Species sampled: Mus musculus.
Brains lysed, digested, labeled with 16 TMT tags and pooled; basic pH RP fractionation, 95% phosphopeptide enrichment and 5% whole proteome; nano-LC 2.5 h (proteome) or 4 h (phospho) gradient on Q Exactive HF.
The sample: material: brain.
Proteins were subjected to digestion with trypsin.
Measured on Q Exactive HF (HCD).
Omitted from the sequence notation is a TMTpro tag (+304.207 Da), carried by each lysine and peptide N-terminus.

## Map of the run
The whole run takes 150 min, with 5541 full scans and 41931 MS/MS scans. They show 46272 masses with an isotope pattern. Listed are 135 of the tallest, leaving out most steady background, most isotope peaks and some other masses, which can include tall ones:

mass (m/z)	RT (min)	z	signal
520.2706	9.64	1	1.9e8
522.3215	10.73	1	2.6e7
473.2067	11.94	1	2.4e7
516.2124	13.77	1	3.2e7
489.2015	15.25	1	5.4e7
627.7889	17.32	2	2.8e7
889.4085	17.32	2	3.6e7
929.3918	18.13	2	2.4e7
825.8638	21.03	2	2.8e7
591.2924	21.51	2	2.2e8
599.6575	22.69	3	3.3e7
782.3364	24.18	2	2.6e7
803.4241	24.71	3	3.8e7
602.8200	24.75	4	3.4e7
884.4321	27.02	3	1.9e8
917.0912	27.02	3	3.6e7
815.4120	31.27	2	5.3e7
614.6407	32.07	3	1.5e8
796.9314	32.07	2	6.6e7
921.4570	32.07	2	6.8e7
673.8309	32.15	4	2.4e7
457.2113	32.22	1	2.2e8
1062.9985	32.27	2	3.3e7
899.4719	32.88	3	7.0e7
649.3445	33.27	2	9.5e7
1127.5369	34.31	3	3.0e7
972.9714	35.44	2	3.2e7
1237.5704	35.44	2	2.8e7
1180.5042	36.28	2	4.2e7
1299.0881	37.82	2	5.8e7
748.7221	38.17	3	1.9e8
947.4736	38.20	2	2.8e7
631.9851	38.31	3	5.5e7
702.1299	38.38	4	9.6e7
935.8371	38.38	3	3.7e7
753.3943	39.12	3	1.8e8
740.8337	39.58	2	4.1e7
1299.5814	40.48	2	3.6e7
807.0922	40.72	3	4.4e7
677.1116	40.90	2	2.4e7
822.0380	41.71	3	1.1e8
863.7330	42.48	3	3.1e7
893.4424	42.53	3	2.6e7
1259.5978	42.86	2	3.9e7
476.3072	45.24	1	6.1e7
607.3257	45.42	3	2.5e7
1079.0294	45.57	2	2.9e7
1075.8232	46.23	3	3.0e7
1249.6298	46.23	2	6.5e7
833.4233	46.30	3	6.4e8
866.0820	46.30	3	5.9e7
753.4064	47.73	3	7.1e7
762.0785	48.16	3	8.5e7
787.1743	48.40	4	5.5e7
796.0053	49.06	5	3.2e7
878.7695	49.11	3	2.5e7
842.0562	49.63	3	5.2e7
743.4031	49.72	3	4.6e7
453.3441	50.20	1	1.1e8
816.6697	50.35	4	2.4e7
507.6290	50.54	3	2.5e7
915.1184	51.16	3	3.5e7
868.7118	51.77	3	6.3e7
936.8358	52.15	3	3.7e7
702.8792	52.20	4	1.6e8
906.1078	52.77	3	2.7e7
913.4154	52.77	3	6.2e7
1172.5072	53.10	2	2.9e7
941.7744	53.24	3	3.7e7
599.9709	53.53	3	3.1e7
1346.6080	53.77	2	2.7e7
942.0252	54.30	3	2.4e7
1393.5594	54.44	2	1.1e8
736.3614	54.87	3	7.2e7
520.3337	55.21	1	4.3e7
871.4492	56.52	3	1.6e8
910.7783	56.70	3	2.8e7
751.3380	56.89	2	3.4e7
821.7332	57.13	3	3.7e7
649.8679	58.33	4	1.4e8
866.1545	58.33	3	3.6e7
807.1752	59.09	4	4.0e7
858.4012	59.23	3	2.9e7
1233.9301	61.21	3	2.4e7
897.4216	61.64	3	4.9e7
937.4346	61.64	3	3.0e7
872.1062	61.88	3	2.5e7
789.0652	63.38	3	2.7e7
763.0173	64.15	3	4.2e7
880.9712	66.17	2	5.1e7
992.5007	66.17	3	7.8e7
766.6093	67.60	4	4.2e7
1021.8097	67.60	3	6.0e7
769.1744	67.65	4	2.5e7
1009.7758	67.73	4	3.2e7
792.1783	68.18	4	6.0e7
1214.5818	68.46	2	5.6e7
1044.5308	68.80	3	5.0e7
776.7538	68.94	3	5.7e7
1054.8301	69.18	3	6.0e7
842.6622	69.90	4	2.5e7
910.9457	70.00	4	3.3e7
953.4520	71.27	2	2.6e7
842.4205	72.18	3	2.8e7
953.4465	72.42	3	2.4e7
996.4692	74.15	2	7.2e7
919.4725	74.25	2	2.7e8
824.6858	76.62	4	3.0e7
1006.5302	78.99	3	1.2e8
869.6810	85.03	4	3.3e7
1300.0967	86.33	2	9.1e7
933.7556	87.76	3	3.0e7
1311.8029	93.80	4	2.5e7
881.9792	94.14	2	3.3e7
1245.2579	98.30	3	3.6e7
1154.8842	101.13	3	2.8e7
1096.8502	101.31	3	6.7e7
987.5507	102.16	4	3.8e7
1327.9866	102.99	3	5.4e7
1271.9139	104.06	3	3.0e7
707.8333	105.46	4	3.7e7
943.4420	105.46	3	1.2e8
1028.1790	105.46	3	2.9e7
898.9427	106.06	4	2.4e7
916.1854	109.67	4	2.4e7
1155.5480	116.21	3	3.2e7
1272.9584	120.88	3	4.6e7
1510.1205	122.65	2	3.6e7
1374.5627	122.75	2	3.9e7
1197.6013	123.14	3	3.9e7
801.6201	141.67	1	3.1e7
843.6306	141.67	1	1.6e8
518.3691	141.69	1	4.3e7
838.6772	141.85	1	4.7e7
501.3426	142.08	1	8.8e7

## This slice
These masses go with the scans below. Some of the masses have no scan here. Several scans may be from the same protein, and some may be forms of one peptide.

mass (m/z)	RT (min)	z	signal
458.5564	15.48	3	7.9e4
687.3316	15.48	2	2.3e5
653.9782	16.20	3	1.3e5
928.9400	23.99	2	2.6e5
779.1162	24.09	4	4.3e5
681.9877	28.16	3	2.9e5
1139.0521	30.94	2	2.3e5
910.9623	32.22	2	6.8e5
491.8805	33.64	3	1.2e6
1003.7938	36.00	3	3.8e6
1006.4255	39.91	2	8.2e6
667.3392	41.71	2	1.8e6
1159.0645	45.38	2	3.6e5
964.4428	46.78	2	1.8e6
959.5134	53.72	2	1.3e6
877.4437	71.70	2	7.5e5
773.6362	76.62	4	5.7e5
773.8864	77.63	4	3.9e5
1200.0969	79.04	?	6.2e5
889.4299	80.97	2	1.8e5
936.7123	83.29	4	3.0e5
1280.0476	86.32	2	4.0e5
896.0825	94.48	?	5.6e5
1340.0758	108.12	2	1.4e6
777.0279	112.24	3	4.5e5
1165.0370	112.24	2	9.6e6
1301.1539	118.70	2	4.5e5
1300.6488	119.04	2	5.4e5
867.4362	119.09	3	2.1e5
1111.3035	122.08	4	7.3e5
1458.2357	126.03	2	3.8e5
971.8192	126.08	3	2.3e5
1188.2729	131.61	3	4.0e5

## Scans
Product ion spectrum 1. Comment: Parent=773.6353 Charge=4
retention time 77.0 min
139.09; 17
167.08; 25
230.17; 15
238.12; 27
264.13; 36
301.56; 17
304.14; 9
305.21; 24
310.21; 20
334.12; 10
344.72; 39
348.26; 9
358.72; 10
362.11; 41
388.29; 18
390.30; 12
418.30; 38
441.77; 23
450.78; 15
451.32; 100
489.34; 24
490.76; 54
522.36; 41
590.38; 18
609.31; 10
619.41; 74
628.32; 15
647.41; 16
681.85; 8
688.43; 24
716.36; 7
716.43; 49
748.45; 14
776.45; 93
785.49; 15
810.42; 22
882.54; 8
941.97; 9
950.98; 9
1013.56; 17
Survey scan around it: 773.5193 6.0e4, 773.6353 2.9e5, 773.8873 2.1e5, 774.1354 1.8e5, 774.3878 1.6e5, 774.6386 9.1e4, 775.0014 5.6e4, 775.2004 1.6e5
Ranked matches:
1. LATGEPAS(ph)PHDSLGHSGLPPS(ph)PAK | 0.98
Protein: Voltage-dependent P/Q-type calcium channel subunit alpha-1A (Cacna1a, P97445)
Annotated peaks:
intact tag 305.21
y3++ 310.21
y4-H3PO4++ 344.72
int. PPS(ph) 362.11
a1 390.30
b1 418.30
y6-H3PO4++ 441.77
y1 451.32
b2 489.34
y6++ 490.76
y2 522.36
b3 590.38
y3 619.41
b4 647.41
b11-H3PO4++ 681.85
y4-H3PO4 688.43
y11++ 716.36
a5 748.45
b5 776.45
y5-H3PO4 785.49
b14-H3PO4++ 810.42
y6-H3PO4 882.54
b17-H3PO4++ 950.98
b8-H3PO4 1013.56

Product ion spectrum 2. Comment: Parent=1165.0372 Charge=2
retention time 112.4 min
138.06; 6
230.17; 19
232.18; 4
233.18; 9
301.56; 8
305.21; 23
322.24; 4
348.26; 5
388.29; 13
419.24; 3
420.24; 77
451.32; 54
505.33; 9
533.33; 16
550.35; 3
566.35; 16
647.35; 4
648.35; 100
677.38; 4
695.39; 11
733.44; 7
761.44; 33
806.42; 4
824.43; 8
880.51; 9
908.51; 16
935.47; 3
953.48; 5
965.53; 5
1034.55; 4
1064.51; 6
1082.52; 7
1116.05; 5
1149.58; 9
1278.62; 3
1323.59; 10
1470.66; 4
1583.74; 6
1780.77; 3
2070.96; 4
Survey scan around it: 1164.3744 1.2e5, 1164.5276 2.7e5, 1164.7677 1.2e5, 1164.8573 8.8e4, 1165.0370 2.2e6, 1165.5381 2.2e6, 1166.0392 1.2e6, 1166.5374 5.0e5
Ranked matches:
1. DIDLFGS(ph)DEEEEDK | 0.99
Protein: Elongation factor 1-delta (Eef1d, P57776)
Annotated peaks:
intact tag 305.21
b1 420.24
y1 451.32
a2 505.33
b2 533.33
y2 566.35
b3 648.35
y3-H2O 677.38
y3 695.39
a4 733.44
b4 761.44
y4-H2O 806.42
y4 824.43
a5 880.51
b5 908.51
y5-H2O 935.47
y5 953.48
b6 965.53
b7-H3PO4 1034.55
y6-H2O 1064.51
y6 1082.52
precursor-H3PO4++ 1116.05
b8-H3PO4 1149.58
b9-H3PO4 1278.62
y9-H3PO4 1323.59
y10-H3PO4 1470.66
y11-H3PO4 1583.74
b13-H3PO4 1780.77

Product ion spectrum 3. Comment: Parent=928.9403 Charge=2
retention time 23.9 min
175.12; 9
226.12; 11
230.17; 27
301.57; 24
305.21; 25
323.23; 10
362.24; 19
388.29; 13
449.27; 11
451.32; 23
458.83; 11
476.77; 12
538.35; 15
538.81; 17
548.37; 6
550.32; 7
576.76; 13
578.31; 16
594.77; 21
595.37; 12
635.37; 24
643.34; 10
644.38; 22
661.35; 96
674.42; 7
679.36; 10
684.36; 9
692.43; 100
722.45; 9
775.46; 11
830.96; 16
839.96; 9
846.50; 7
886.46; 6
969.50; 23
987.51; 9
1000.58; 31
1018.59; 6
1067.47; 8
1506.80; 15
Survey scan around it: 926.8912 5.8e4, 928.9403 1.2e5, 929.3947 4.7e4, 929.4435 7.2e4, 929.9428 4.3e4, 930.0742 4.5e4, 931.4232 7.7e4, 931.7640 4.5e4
Ranked matches:
1. GSET(ph)PGAT(ph)PGSK | 0.99
Protein: Splicing factor 3B subunit 1 (Sf3b1, Q99NB9)
Annotated peaks:
int. PGA 226.12
intact tag 305.21
b1 362.24
b2 449.27
y1 451.32
y2 538.35
a3 550.32
b3 578.31
y3 595.37
b4-H3PO4 661.35
y4-H2O 674.42
y4 692.43
y5-H3PO4 775.46
y6-H3PO4 846.50
b7-H3PO4 886.46
y8-H3PO4 1000.58
b8-H3PO4 1067.47

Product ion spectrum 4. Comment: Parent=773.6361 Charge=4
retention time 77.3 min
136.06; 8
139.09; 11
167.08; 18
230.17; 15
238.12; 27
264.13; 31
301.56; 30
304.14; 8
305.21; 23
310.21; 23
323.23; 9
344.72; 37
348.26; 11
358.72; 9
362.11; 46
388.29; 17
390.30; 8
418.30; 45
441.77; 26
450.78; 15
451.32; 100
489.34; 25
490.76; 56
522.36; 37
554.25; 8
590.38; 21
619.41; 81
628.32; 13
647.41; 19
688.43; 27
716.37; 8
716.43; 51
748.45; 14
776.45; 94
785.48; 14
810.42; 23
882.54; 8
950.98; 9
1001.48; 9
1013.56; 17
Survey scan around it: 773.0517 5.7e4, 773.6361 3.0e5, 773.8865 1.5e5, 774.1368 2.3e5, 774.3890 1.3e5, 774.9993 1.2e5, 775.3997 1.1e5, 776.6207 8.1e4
The same precursor as scan 1 and at about the same time. The peaks in common include that scan's b4, b5, y1, y2, y3, y3++, y6++ and y11++.
Ranked matches:
1. LATGEPAS(ph)PHDSLGHSGLPPS(ph)PAK | 0.95
2. LATGEPASPHDS(ph)LGHSGLPPS(ph)PAK | 0.05
Protein: Voltage-dependent P/Q-type calcium channel subunit alpha-1A (Cacna1a, P97445)
Annotated peaks for the first candidate:
intact tag 305.21
y3++ 310.21
y4-H3PO4++ 344.72
int. PPS(ph) 362.11
a1 390.30
b1 418.30
y6-H3PO4++ 441.77
y1 451.32
b2 489.34
y6++ 490.76
y2 522.36
b3 590.38
y3 619.41
b4 647.41
y4-H3PO4 688.43
y11++ 716.37
a5 748.45
b5 776.45
y5-H3PO4 785.48
b14-H3PO4++ 810.42
y6-H3PO4 882.54
b17-H3PO4++ 950.98
b8-H3PO4 1013.56

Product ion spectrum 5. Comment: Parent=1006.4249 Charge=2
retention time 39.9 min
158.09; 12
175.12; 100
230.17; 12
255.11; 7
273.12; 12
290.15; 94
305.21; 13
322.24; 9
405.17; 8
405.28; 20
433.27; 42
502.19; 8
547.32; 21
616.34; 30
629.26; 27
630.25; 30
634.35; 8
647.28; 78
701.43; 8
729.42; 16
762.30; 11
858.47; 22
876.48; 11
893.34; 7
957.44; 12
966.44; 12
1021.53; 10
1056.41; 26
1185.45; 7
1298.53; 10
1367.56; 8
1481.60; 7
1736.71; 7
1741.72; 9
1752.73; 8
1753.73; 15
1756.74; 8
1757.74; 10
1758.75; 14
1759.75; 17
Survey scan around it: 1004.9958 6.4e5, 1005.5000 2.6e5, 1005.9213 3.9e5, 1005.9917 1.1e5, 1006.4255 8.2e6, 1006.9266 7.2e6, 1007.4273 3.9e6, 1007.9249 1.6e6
Ranked matches:
1. QNS(ph)LEYMDQNDDR | 0.99
Protein: Hepatic and glial cell adhesion molecule (Hepacam, Q640R3)
Annotated peaks:
y1-NH3 158.09
y1 175.12
y2-NH3 273.12
y2 290.15
intact tag 305.21
y3 405.17
a1 405.28
b1 433.27
y4-NH3 502.19
b2 547.32
b3-H3PO4 616.34
y5-H2O 629.26
y5-NH3 630.25
y5 647.28
b4-H3PO4 729.42
y6 762.30
b5-H3PO4 858.47
y7 893.34
precursor-H3PO4++ 957.44
b6-H3PO4 1021.53
y8 1056.41
y9 1185.45
y10 1298.53
y11-H3PO4 1367.56
y12-H3PO4 1481.60

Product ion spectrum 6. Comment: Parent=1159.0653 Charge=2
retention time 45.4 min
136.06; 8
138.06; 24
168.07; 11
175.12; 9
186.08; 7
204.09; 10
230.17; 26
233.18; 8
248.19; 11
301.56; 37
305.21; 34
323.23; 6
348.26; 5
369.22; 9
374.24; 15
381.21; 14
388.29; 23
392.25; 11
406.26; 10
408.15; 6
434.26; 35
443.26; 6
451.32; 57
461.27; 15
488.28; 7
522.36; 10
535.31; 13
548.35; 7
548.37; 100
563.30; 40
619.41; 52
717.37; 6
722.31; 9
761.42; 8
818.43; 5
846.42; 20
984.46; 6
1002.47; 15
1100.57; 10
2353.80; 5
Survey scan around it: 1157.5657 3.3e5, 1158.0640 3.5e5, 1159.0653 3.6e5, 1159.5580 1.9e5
Ranked matches:
1. EEPGESS(ph)PGDETVAPK | 0.55
2. EEPGES(ph)SPGDETVAPK | 0.35
3. EEPGESSPGDET(ph)VAPK | 0.10
Protein: Zinc fingers and homeoboxes protein 1 (Zhx1, P70121)
Annotated peaks for the first candidate:
intact tag 305.21
a1 406.26
b1 434.26
y1 451.32
a2 535.31
y2 548.37
b2 563.30
y3 619.41
b4 717.37
a5 818.43
b5 846.42
b7-H3PO4 1002.47

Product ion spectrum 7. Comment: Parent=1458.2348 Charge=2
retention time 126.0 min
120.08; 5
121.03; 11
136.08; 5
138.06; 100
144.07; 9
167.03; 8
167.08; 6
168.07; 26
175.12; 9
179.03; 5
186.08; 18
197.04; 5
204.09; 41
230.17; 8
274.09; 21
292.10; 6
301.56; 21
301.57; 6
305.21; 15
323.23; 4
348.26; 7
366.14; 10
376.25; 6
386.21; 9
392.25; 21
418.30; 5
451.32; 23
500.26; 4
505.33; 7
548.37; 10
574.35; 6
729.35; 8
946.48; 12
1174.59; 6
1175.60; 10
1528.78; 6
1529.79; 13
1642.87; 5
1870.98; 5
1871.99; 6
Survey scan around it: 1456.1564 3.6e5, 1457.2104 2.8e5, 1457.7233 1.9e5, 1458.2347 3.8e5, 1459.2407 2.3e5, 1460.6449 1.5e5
Ranked matches:
1. SIS(ph)QEDVELPSASFGGLQALNPNR at M+2 | 0.70
2. SIS(ph)QEDVELPSASFGGLQ(deam)ALNPNR at M+1 | 0.20
Protein: Protein FAM163B (Fam163b, Q8BUM6)
Annotated peaks for the first candidate:
Imm-F 120.08
y1 175.12
intact tag 305.21
y3 386.21
b1 392.25
y4 500.26
b2 505.33
b3-H3PO4 574.35
b6-H3PO4 946.48
b8-H3PO4 1174.59
b8-H3PO4 isotope 1175.60
y15 1528.78
y15 isotope 1529.79

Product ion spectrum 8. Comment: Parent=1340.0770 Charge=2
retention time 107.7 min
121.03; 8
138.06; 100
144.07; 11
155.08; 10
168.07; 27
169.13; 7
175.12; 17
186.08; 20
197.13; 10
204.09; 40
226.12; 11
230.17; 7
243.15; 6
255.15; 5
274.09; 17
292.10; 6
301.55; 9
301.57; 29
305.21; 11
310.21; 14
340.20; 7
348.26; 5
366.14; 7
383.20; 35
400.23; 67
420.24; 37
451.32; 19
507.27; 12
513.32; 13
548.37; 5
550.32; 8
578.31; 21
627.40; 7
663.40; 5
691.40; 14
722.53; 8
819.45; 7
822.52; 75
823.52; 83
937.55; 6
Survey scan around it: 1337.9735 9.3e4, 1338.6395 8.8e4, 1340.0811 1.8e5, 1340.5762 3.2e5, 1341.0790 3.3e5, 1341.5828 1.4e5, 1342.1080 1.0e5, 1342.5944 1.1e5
Ranked matches:
1. DSALQDT(ph)DDS(ph)DDDPVLIPGAR | 0.99
Protein: DDB1- and CUL4-associated factor 6 (Dcaf6, Q9DC22)
Annotated peaks:
y1 175.12
int. PGA 226.12
intact tag 305.21
int. PVL 310.21
y4-NH3 383.20
y4 400.23
b1 420.24
b2 507.27
y5 513.32
a3 550.32
b3 578.31
a4 663.40
b4 691.40
b5 819.45
y8 822.52
y9 937.55

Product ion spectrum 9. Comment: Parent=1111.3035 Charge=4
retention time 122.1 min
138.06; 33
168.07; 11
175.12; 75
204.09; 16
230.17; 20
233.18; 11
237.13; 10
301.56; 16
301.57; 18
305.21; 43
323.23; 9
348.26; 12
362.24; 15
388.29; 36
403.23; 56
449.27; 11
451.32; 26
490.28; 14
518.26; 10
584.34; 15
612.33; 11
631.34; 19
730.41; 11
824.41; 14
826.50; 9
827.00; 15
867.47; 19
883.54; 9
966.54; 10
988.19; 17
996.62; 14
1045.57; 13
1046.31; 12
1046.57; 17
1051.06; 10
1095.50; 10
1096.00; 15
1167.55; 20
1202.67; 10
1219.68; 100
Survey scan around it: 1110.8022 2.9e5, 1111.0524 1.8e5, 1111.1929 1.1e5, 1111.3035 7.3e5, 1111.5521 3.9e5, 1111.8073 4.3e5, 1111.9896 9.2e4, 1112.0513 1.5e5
Ranked matches:
1. GSYM(ox)EVEDNRS(ph)QVET(ph)EDLILKPGVVHVIDIDR at M+2 | 0.65
2. GSY(ph)M(ox)EVEDNRS(ph)QVETEDLILKPGVVHVIDIDR at M+2 | 0.10
3. GSY(ph)M(ox)EVEDNRSQVET(ph)EDLILKPGVVHVIDIDR at M+2 | 0.05
Protein: Aquaporin-4 (Aqp4, P55088)
Annotated peaks for the first candidate:
y1 175.12
int. VH 237.13
intact tag 305.21
b1 362.24
y3 403.23
b2 449.27
int. PGVVH 490.28
y4 518.26
a3 584.34
b3 612.33
y5 631.34
y6 730.41
b5-CH4SO 824.41
y12++ 826.50
y12++ isotope 827.00
y7 867.47
y8 966.54
b8-CH4SO 1167.55
y11 1219.68

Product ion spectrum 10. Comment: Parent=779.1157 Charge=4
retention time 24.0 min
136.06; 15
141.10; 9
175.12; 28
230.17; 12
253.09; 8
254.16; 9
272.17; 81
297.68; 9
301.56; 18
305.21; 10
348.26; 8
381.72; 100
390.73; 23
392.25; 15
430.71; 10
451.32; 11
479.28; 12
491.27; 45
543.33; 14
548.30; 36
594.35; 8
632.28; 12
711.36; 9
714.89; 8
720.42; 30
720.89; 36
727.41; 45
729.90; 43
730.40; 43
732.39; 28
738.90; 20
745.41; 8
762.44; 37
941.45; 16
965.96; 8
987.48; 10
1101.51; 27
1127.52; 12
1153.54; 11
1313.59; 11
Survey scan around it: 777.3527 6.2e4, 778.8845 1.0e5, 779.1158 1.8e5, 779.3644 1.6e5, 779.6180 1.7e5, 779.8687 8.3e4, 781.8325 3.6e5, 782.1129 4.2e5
Ranked matches:
1. GADYTEPDSPREPPGGAHDPAPRS(ph)PR | 0.90
Protein: Voltage-dependent P/Q-type calcium channel subunit alpha-1A (Cacna1a, P97445)
Annotated peaks:
y1 175.12
int. HD 253.09
y2-H2O 254.16
y2 272.17
y5-H3PO4++ 297.68
intact tag 305.21
y7-H3PO4++ 381.72
y7++ 430.71
b3 548.30
y5-H3PO4 594.35
b4 711.36
y7-H3PO4 762.44
b6 941.45
b16++ 965.96
b19++ 1127.52
b8 1153.54

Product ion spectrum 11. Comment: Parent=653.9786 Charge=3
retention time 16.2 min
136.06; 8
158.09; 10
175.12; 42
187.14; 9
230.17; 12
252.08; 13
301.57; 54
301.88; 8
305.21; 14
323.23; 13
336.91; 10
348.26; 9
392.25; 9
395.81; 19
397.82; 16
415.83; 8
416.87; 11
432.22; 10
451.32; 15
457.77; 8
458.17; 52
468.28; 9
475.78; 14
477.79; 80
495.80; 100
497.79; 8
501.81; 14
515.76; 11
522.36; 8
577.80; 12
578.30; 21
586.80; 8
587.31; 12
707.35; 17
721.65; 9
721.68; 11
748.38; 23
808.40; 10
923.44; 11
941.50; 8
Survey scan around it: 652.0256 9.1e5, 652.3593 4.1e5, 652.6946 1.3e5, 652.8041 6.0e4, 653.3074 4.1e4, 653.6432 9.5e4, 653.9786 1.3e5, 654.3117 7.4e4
Ranked matches:
1. SEADTLPRS(ph)GEQER at M+1 | 0.80
Protein: Hepatic and glial cell adhesion molecule (Hepacam, Q640R3), if the peptide is right
Annotated peaks:
y1-NH3 158.09
y1 175.12
intact tag 305.21
b1 392.25
y3 432.22
y10-H3PO4++ 577.80
y10-H3PO4++ isotope 578.30
b4 707.35
b5 808.40

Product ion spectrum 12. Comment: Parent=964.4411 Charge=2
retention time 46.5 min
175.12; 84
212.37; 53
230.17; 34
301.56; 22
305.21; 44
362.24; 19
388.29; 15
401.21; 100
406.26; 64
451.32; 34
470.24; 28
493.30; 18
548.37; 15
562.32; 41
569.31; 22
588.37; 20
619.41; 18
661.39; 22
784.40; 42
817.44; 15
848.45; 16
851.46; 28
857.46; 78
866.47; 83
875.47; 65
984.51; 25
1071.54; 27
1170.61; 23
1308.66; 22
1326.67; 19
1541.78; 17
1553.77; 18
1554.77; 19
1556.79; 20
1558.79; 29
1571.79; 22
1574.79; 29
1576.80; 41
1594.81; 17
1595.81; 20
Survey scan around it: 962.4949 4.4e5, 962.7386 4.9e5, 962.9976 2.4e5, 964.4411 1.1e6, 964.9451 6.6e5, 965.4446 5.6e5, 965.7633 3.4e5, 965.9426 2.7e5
Ranked matches:
1. TSS(ph)VSSISQVS(ph)PER | 0.98
Protein: Phosphatidylinositol 4-kinase alpha (Pi4ka, E9Q3L2)
Annotated peaks:
y1 175.12
intact tag 305.21
y3 401.21
b1 406.26
y4-H3PO4 470.24
b2 493.30
b3-H3PO4 562.32
y5-H3PO4 569.31
b4-H3PO4 661.39
y7-H3PO4 784.40
y9-H3PO4 984.51
y10-H3PO4 1071.54
y11-H3PO4 1170.61

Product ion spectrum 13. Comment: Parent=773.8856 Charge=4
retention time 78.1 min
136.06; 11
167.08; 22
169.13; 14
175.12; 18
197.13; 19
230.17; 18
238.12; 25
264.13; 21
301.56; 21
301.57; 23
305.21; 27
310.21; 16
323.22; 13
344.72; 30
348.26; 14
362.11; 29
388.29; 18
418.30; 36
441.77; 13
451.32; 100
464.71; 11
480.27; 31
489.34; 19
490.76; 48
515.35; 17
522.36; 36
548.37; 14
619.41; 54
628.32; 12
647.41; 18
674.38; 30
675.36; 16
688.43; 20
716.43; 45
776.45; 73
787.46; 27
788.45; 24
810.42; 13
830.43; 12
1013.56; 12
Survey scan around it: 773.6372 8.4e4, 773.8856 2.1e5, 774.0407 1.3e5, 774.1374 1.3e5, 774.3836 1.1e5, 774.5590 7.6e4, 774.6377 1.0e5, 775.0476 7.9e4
Ranked matches:
1. LATGEPAS(ph)PHDSLGHSGLPPS(ph)PAK at M+1 | 0.80
2. LATGEPASPHDS(ph)LGHSGLPPS(ph)PAK at M+1 | 0.05
Protein: Voltage-dependent P/Q-type calcium channel subunit alpha-1A (Cacna1a, P97445)
Annotated peaks for the first candidate:
intact tag 305.21
y3++ 310.21
y4-H3PO4++ 344.72
int. PPS(ph) 362.11
b1 418.30
y6-H3PO4++ 441.77
y1 451.32
b2 489.34
y6++ 490.76
y2 522.36
y3 619.41
b4 647.41
y4-H3PO4 688.43
b5 776.45
b14-H3PO4++ 810.42
b8-H3PO4 1013.56

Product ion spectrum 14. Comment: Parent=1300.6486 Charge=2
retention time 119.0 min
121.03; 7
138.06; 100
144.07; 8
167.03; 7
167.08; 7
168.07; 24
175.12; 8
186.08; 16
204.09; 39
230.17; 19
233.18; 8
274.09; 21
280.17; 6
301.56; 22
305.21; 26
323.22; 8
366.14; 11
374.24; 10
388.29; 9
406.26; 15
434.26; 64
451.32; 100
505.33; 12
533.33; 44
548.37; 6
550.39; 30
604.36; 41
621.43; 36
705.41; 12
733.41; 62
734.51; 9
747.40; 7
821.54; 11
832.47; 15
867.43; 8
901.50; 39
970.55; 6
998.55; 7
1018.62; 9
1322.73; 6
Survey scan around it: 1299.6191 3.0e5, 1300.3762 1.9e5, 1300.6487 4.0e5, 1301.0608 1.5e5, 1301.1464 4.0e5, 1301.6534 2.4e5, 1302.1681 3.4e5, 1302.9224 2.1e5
Ranked matches:
1. EVAEVS(ph)PLS(ph)AANM(ox)SIAVK | 0.99
Protein: Voltage-dependent P/Q-type calcium channel subunit alpha-1A (Cacna1a, P97445)
Annotated peaks:
intact tag 305.21
a1 406.26
b1 434.26
y1 451.32
a2 505.33
b2 533.33
y2 550.39
b3 604.36
y3 621.43
a4 705.41
b4 733.41
y4 734.51
y5 821.54
b5 832.47
b6-H3PO4 901.50
b7-H3PO4 998.55
y7-CH4SO 1018.62

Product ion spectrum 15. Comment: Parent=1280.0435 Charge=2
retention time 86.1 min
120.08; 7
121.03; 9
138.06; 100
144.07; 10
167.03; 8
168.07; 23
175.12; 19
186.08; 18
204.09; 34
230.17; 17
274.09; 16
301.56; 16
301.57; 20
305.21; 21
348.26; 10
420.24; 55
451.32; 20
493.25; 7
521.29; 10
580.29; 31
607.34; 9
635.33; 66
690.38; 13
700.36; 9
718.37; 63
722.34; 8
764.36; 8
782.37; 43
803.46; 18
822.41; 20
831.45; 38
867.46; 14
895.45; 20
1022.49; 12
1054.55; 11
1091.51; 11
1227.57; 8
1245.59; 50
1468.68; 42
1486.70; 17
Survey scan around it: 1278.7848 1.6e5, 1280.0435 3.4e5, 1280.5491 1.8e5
Ranked matches:
1. DTNM(ox)IPGS(ph)PGS(ph)AELESGFNR | 0.99
Protein: Voltage-gated inwardly rectifying potassium channel KCNH2 (Kcnh2, O35219)
Annotated peaks:
Imm-F 120.08
y1 175.12
intact tag 305.21
b1 420.24
y4 493.25
b2 521.29
y5 580.29
a3 607.34
b3 635.33
b4-CH4SO 718.37
b4-H2O 764.36
b4 782.37
y7 822.41
b5-CH4SO 831.45
a5 867.46
b5 895.45
y9 1022.49
y10-H3PO4 1091.51
y12-H3PO4 1245.59

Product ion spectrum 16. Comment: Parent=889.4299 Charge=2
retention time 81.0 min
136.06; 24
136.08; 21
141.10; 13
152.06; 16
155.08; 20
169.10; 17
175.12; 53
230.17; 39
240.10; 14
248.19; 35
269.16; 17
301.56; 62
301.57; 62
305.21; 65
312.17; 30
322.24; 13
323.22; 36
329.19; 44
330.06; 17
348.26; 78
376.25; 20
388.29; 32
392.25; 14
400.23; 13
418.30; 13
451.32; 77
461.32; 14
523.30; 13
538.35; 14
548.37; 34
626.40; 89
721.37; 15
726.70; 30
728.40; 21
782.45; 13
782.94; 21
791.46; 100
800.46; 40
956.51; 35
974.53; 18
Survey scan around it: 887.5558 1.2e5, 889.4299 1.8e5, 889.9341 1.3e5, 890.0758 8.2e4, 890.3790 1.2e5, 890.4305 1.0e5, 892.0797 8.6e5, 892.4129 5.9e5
Ranked matches:
1. RES(ph)S(ph)LDILAPGR | 0.90
Protein: Pleckstrin homology domain-containing family G member 5 (Plekhg5, Q66T02)
Annotated peaks:
y1 175.12
intact tag 305.21
y3-NH3 312.17
y3 329.19
y4 400.23
b1 461.32
y6 626.40

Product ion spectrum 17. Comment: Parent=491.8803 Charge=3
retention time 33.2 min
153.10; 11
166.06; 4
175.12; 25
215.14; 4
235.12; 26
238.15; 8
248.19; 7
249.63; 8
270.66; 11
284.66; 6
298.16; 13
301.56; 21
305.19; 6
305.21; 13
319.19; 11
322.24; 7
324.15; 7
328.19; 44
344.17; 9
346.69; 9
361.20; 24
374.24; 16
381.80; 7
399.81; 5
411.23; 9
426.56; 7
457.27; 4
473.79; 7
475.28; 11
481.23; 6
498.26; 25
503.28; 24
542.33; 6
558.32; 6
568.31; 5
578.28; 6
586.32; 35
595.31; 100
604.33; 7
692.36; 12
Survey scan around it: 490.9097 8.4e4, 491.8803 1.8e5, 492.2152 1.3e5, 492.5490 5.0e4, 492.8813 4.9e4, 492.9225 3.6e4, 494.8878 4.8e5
Ranked matches:
1. S(ph)ET(ph)PPHWR | 0.99
Protein: Peptidyl-prolyl cis-trans isomerase G (Ppig, A2AR02)
Annotated peaks:
y1 175.12
int. PH 235.12
y3++ 249.63
y4++ 298.16
intact tag 305.21
int. HW 324.15
y2-NH3 344.17
y5++ 346.69
y2 361.20
y3-NH3 481.23
y3 498.26
b2-H3PO4 503.28
y4-NH3 578.28
y4 595.31
y5 692.36

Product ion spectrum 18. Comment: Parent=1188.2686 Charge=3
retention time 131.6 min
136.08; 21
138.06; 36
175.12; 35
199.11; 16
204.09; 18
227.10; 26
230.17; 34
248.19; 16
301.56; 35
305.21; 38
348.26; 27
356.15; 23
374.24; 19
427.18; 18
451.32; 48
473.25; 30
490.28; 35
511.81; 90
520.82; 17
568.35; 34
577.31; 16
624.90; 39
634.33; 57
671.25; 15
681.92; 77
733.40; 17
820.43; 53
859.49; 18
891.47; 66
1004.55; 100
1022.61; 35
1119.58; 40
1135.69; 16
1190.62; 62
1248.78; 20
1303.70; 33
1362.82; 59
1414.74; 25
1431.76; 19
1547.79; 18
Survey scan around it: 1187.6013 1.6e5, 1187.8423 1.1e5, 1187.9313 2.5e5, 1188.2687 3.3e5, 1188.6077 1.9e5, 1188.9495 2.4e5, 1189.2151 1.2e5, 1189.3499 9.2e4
Ranked matches:
1. S(ph)KTDLLNPEEAEDQLADIASVGSPFAR at M+1 | 0.90
2. SKT(ph)DLLNPEEAEDQLADIASVGSPFAR at M+1 | 0.10
Protein: Voltage-dependent P/Q-type calcium channel subunit alpha-1A (Cacna1a, P97445)
Annotated peaks for the first candidate:
y1 175.12
int. PE-CO 199.11
int. PE 227.10
intact tag 305.21
int. PEE 356.15
int. PEEA 427.18
y4-NH3 473.25
y4 490.28
b4-H3PO4++ 511.81
b5-H3PO4++ 568.35
y5 577.31
b6-H3PO4++ 624.90
y6 634.33
int. PEEAED 671.25
b7-H3PO4++ 681.92
y7 733.40
y8 820.43
b10-H3PO4++ 859.49
y9 891.47
y10 1004.55
b4-H3PO4 1022.61
y11 1119.58
b5-H3PO4 1135.69
y12 1190.62
b6-H3PO4 1248.78
y13 1303.70
b7-H3PO4 1362.82
y14-NH3 1414.74
y14 1431.76

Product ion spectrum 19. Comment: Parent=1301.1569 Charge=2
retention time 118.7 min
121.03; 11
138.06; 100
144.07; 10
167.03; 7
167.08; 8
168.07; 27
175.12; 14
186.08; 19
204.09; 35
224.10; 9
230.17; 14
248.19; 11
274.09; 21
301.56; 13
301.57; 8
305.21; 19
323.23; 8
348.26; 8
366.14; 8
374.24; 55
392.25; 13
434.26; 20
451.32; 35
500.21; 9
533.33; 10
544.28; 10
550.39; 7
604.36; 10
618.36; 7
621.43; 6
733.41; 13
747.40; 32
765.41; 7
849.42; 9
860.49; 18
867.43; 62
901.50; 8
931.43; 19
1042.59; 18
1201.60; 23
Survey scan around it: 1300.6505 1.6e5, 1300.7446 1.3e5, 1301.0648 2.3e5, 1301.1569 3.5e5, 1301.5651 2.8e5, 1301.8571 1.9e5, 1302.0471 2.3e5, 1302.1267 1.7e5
Ranked matches:
1. EVAEVS(ph)PLS(ph)AANM(ox)SIAVK at M+1 | 0.75
2. EVAEVS(ph)PLSAANM(ox)S(ph)IAVK at M+1 | 0.10
Protein: Voltage-dependent P/Q-type calcium channel subunit alpha-1A (Cacna1a, P97445)
Annotated peaks for the first candidate:
intact tag 305.21
b1 434.26
y1 451.32
b2 533.33
y2 550.39
b3 604.36
y3 621.43
b4 733.41
b6-H3PO4 901.50

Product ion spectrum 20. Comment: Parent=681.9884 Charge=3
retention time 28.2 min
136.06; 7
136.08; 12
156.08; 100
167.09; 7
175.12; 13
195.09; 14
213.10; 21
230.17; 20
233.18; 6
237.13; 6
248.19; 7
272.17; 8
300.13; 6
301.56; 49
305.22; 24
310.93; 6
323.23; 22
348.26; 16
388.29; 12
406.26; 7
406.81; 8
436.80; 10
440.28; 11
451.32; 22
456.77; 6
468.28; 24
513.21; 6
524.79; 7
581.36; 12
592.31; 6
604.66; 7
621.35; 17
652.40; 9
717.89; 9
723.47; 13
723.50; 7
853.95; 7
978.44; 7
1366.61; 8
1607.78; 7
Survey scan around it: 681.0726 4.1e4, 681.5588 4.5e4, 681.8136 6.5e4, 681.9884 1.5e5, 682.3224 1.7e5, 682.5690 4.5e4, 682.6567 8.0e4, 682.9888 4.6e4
Ranked matches:
1. YLATSQPRPDS(ph)SGSGH | 0.50
2. YLATSQPRPDSS(ph)GSGH | 0.40
3. YLATSQPRPDSSGS(ph)GH | 0.05
Protein: Protein tweety homolog 3 (Ttyh3, Q6P5F7)
Annotated peaks for the first candidate:
Imm-Y 136.08
y1 156.08
y2-H2O 195.09
y2 213.10
y3 300.13
intact tag 305.22
a1 440.28
b1 468.28
y6-H3PO4 513.21
b2 581.36
b3 652.40
y10-H3PO4 978.44

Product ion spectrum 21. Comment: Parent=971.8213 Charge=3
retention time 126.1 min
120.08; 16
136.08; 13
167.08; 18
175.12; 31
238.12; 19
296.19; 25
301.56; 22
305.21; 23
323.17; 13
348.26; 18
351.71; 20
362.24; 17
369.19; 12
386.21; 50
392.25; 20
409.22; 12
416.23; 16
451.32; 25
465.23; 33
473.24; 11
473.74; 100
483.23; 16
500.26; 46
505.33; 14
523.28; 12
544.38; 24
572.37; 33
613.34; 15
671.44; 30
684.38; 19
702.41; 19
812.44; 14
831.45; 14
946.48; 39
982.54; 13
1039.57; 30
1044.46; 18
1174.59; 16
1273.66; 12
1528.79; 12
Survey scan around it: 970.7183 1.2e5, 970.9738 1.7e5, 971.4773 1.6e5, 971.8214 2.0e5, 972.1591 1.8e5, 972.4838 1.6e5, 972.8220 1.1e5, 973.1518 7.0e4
Ranked matches:
1. SIS(ph)QEDVELPSASFGGLQALNPNR | 0.99
Protein: Protein FAM163B (Fam163b, Q8BUM6)
Annotated peaks:
Imm-F 120.08
y1 175.12
intact tag 305.21
y3-NH3 369.19
y3 386.21
b1 392.25
y4-NH3 483.23
y4 500.26
b2 505.33
y5 613.34
y6 684.38
b4-H3PO4 702.41
y7 812.44
b5-H3PO4 831.45
b6-H3PO4 946.48
y9 982.54
y10 1039.57
b6 1044.46
b8-H3PO4 1174.59
y12 1273.66
y15 1528.79

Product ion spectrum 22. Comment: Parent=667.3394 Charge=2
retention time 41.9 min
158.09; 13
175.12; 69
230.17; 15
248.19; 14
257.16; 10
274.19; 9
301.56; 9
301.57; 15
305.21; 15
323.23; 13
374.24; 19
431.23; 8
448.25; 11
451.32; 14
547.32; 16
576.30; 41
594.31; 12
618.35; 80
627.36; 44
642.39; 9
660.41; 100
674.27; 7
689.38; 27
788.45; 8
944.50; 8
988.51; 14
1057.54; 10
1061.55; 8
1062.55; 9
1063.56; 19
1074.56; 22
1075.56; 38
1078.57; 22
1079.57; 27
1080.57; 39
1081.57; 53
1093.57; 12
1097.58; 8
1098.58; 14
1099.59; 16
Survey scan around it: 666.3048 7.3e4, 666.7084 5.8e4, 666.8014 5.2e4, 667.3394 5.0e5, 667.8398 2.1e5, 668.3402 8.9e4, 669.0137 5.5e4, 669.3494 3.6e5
Ranked matches:
1. S(ph)SDIVSSVR | 0.85
2. SS(ph)DIVSSVR | 0.10
Protein: GTPase-activating protein and VPS9 domain-containing protein 1 (Gapvd1, Q6PAR5)
Annotated peaks for the first candidate:
y1-NH3 158.09
y1 175.12
y2-NH3 257.16
y2 274.19
intact tag 305.21
y4-NH3 431.23
y4 448.25
y5 547.32
b3-H3PO4 576.30
precursor-H3PO4++ 618.35
y6-H2O 642.39
y6 660.41
b3 674.27
b4-H3PO4 689.38
b5-H3PO4 788.45

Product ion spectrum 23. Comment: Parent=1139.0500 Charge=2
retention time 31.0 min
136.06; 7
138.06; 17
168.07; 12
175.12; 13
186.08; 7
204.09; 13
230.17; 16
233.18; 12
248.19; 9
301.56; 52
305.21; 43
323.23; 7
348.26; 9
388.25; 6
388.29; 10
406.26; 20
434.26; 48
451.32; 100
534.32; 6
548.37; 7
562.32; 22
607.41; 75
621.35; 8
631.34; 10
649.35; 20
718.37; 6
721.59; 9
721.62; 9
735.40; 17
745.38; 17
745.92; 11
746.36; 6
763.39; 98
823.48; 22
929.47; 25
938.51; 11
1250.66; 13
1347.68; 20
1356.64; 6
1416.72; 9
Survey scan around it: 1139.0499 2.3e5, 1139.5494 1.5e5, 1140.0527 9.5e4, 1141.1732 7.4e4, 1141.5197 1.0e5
Ranked matches:
1. EQSNPS(ph)PSQDTDGVK | 0.99
Protein: Signal-induced proliferation-associated 1-like protein 3 (Sipa1l3, G3X9J0)
Annotated peaks:
intact tag 305.21
a1 406.26
b1 434.26
y1 451.32
a2 534.32
b2 562.32
y3 607.41
a3 621.35
b3-H2O 631.34
b3 649.35
a4 735.40
b4-H2O 745.38
b4-NH3 746.36
b4 763.39
y5 823.48
b6-H3PO4 929.47
y6 938.51
y9 1250.66
b10-H3PO4 1356.64
y11-H3PO4 1416.72

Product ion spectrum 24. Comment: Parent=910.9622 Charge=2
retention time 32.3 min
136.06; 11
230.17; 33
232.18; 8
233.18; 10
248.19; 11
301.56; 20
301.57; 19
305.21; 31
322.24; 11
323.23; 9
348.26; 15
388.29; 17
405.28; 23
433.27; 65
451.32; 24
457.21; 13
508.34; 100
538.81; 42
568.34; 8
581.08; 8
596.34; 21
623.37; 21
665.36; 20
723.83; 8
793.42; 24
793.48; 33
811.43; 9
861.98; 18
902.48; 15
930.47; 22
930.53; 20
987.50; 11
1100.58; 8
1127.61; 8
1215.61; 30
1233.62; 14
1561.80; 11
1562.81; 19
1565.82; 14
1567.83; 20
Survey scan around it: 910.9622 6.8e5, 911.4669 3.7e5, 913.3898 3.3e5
Ranked matches:
1. QYS(ph)QHGLDGK | 0.99
Protein: Exocyst complex component 7 (Exoc7, O35250)
Annotated peaks:
intact tag 305.21
a1 405.28
b1 433.27
y1 451.32
y2 508.34
a2 568.34
b2 596.34
y3 623.37
b3-H3PO4 665.36
b4-H3PO4 793.42
y5 793.48
precursor-H3PO4++ 861.98
b5-H3PO4 930.47
y6 930.53
b6-H3PO4 987.50
b7-H3PO4 1100.58
y8-H3PO4 1127.61
b8-H3PO4 1215.61

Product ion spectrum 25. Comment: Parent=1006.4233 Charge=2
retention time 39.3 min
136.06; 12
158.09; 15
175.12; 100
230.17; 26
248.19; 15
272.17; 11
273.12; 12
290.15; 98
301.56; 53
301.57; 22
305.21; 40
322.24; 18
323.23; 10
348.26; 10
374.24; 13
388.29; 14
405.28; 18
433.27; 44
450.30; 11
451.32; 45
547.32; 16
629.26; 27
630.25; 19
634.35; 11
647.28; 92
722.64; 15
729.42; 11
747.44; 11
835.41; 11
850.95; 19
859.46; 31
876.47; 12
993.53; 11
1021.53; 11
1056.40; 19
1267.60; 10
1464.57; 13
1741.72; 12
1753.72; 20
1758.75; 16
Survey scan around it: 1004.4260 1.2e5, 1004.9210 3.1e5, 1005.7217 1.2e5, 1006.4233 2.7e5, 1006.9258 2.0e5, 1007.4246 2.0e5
Same precursor as scan 5. A modification may sit on another residue here, which would move the fragments between the two sites. Recurring here: that scan's b1, b2, y1, y2 and y5.
Ranked matches:
1. QNSLEY(ph)MDQNDDR | 0.55
2. QNS(ph)LEYMDQNDDR | 0.45
Protein: Hepatic and glial cell adhesion molecule (Hepacam, Q640R3)
Annotated peaks for the first candidate:
y1-NH3 158.09
y1 175.12
y2-NH3 273.12
y2 290.15
intact tag 305.21
a1 405.28
b1 433.27
b2 547.32
y5-H2O 629.26
y5-NH3 630.25
b3 634.35
y5 647.28
b4-H2O 729.42
b4 747.44
b5 876.47

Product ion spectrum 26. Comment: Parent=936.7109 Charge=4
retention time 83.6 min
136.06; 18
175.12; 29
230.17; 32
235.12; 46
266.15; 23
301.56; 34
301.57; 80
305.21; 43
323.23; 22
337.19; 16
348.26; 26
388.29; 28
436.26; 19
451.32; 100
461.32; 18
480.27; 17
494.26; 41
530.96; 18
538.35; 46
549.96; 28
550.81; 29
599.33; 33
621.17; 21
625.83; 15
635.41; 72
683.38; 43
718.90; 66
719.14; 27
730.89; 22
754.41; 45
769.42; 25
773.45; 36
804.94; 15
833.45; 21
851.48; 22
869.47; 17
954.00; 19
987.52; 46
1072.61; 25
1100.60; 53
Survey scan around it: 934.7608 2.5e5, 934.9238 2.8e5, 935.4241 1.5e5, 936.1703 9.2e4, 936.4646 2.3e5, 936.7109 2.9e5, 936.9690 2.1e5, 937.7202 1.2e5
Ranked matches:
1. RPGNEELPPAAATGATS(ph)LVAAPHSSSSS(ph)PSK at M+1 | 0.25
2. RPGNEELPPAAATGATSLVAAPHS(ph)SSSS(ph)PSK at M+1 | 0.05
3. RPGNEELPPAAATGAT(ph)SLVAAPHSSSSS(ph)PSK at M+1 | 0.05
4. RPGNEELPPAAATGATSLVAAPHSS(ph)SSS(ph)PSK at M+1 | 0.05
Protein: GTPase-activating protein and VPS9 domain-containing protein 1 (Gapvd1, Q6PAR5), if the peptide is right
Annotated peaks for the first candidate:
int. PH 235.12
int. PPA 266.15
intact tag 305.21
int. PPAA 337.19
y1 451.32
b1 461.32
b6++ 494.26
y2 538.35
b7++ 550.81
b8++ 599.33
y3 635.41
b10++ 683.38
b11++ 718.90
b12++ 754.41
b13++ 804.94
b14++ 833.45
b17-H3PO4++ 954.00
b6 987.52
a7 1072.61
b7 1100.60

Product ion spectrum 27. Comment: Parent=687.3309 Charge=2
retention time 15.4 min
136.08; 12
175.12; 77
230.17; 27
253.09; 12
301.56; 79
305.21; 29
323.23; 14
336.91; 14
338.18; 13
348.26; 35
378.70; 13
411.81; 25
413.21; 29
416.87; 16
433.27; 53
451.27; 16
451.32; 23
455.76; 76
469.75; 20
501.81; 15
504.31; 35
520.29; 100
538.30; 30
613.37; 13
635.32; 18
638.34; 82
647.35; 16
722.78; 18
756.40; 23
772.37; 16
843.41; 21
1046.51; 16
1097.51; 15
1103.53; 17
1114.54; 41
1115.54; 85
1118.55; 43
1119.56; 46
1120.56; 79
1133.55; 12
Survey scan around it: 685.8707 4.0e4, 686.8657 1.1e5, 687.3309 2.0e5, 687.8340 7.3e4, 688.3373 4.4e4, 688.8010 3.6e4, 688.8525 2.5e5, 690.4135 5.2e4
Ranked matches:
1. QAHDS(ph)LYR | 0.99
Protein: Protein tweety homolog 3 (Ttyh3, Q6P5F7)
Annotated peaks:
Imm-Y 136.08
y1 175.12
int. HD 253.09
intact tag 305.21
y2 338.18
b4++ 378.70
b5-H3PO4++ 413.21
b1 433.27
y3 451.27
b6-H3PO4++ 469.75
b2 504.31
y4-H3PO4 520.29
a3 613.37
y5-H3PO4 635.32
precursor-H3PO4++ 638.34
b4 756.40
y6-H3PO4 772.37
y7-H3PO4 843.41

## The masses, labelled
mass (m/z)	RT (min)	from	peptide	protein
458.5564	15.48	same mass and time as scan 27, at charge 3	QAHDS(ph)LYR	Ttyh3
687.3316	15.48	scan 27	QAHDS(ph)LYR	Ttyh3
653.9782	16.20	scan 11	SEADTLPRS(ph)GEQER at M+1 (uncertain)	Hepacam, if the peptide is right
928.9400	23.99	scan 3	GSET(ph)PGAT(ph)PGSK	Sf3b1
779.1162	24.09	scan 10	GADYTEPDSPREPPGGAHDPAPRS(ph)PR	Cacna1a
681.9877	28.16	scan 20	YLATSQPRPDS(ph)SGSGH (site uncertain)	Ttyh3
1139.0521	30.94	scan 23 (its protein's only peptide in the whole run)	EQSNPS(ph)PSQDTDGVK	Sipa1l3 (rests on one peptide)
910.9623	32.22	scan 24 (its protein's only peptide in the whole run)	QYS(ph)QHGLDGK	Exoc7 (rests on one peptide)
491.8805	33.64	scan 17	S(ph)ET(ph)PPHWR	Ppig
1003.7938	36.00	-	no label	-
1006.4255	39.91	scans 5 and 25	QNS(ph)LEYMDQNDDR	Hepacam
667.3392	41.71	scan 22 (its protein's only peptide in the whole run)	S(ph)SDIVSSVR (site uncertain)	Gapvd1 (rests on one peptide)
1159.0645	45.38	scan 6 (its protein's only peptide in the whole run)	EEPGESS(ph)PGDETVAPK (site uncertain)	Zhx1 (rests on one peptide)
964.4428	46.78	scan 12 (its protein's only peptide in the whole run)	TSS(ph)VSSISQVS(ph)PER	Pi4ka (rests on one peptide)
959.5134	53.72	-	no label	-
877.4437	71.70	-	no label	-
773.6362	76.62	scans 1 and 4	LATGEPAS(ph)PHDSLGHSGLPPS(ph)PAK	Cacna1a
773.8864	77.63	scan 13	LATGEPAS(ph)PHDSLGHSGLPPS(ph)PAK at M+1 (site uncertain)	Cacna1a
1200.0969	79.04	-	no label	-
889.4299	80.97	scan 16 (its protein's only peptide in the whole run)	RES(ph)S(ph)LDILAPGR	Plekhg5 (rests on one peptide)
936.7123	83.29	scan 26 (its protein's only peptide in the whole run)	RPGNEELPPAAATGATS(ph)LVAAPHSSSSS(ph)PSK at M+1 (only a guess)	Gapvd1, if the peptide is right (rests on one peptide)
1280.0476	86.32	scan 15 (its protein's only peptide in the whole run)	DTNM(ox)IPGS(ph)PGS(ph)AELESGFNR	Kcnh2 (rests on one peptide)
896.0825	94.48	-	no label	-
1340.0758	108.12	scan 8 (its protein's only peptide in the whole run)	DSALQDT(ph)DDS(ph)DDDPVLIPGAR	Dcaf6 (rests on one peptide)
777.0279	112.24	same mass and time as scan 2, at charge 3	DIDLFGS(ph)DEEEEDK	Eef1d
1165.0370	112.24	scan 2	DIDLFGS(ph)DEEEEDK	Eef1d
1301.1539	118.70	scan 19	EVAEVS(ph)PLS(ph)AANM(ox)SIAVK at M+1 (site uncertain)	Cacna1a
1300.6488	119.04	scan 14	EVAEVS(ph)PLS(ph)AANM(ox)SIAVK	Cacna1a
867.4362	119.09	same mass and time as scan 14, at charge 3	EVAEVS(ph)PLS(ph)AANM(ox)SIAVK	Cacna1a
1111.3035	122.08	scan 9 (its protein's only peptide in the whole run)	GSYM(ox)EVEDNRS(ph)QVET(ph)EDLILKPGVVHVIDIDR at M+2 (site uncertain)	Aqp4 (rests on one peptide)
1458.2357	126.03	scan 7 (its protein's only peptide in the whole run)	SIS(ph)QEDVELPSASFGGLQALNPNR at M+2 (uncertain)	Fam163b (rests on one peptide)
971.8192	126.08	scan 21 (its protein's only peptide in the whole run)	SIS(ph)QEDVELPSASFGGLQALNPNR	Fam163b (rests on one peptide)
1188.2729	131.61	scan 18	S(ph)KTDLLNPEEAEDQLADIASVGSPFAR at M+1 (site uncertain)	Cacna1a

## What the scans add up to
- Scans 1, 4, 10, 13, 14, 18 and 19: 4 peptides of Voltage-dependent P/Q-type calcium channel subunit alpha-1A (Cacna1a, P97445). These scans cover residues 431-457, 747-764, 1031-1054 and 2295-2320 of its 2368 residues.
- Scans 20 and 27: 2 peptides of Protein tweety homolog 3 (Ttyh3, Q6P5F7). These scans cover residues 433-440 and 509-524 of its 524 residues.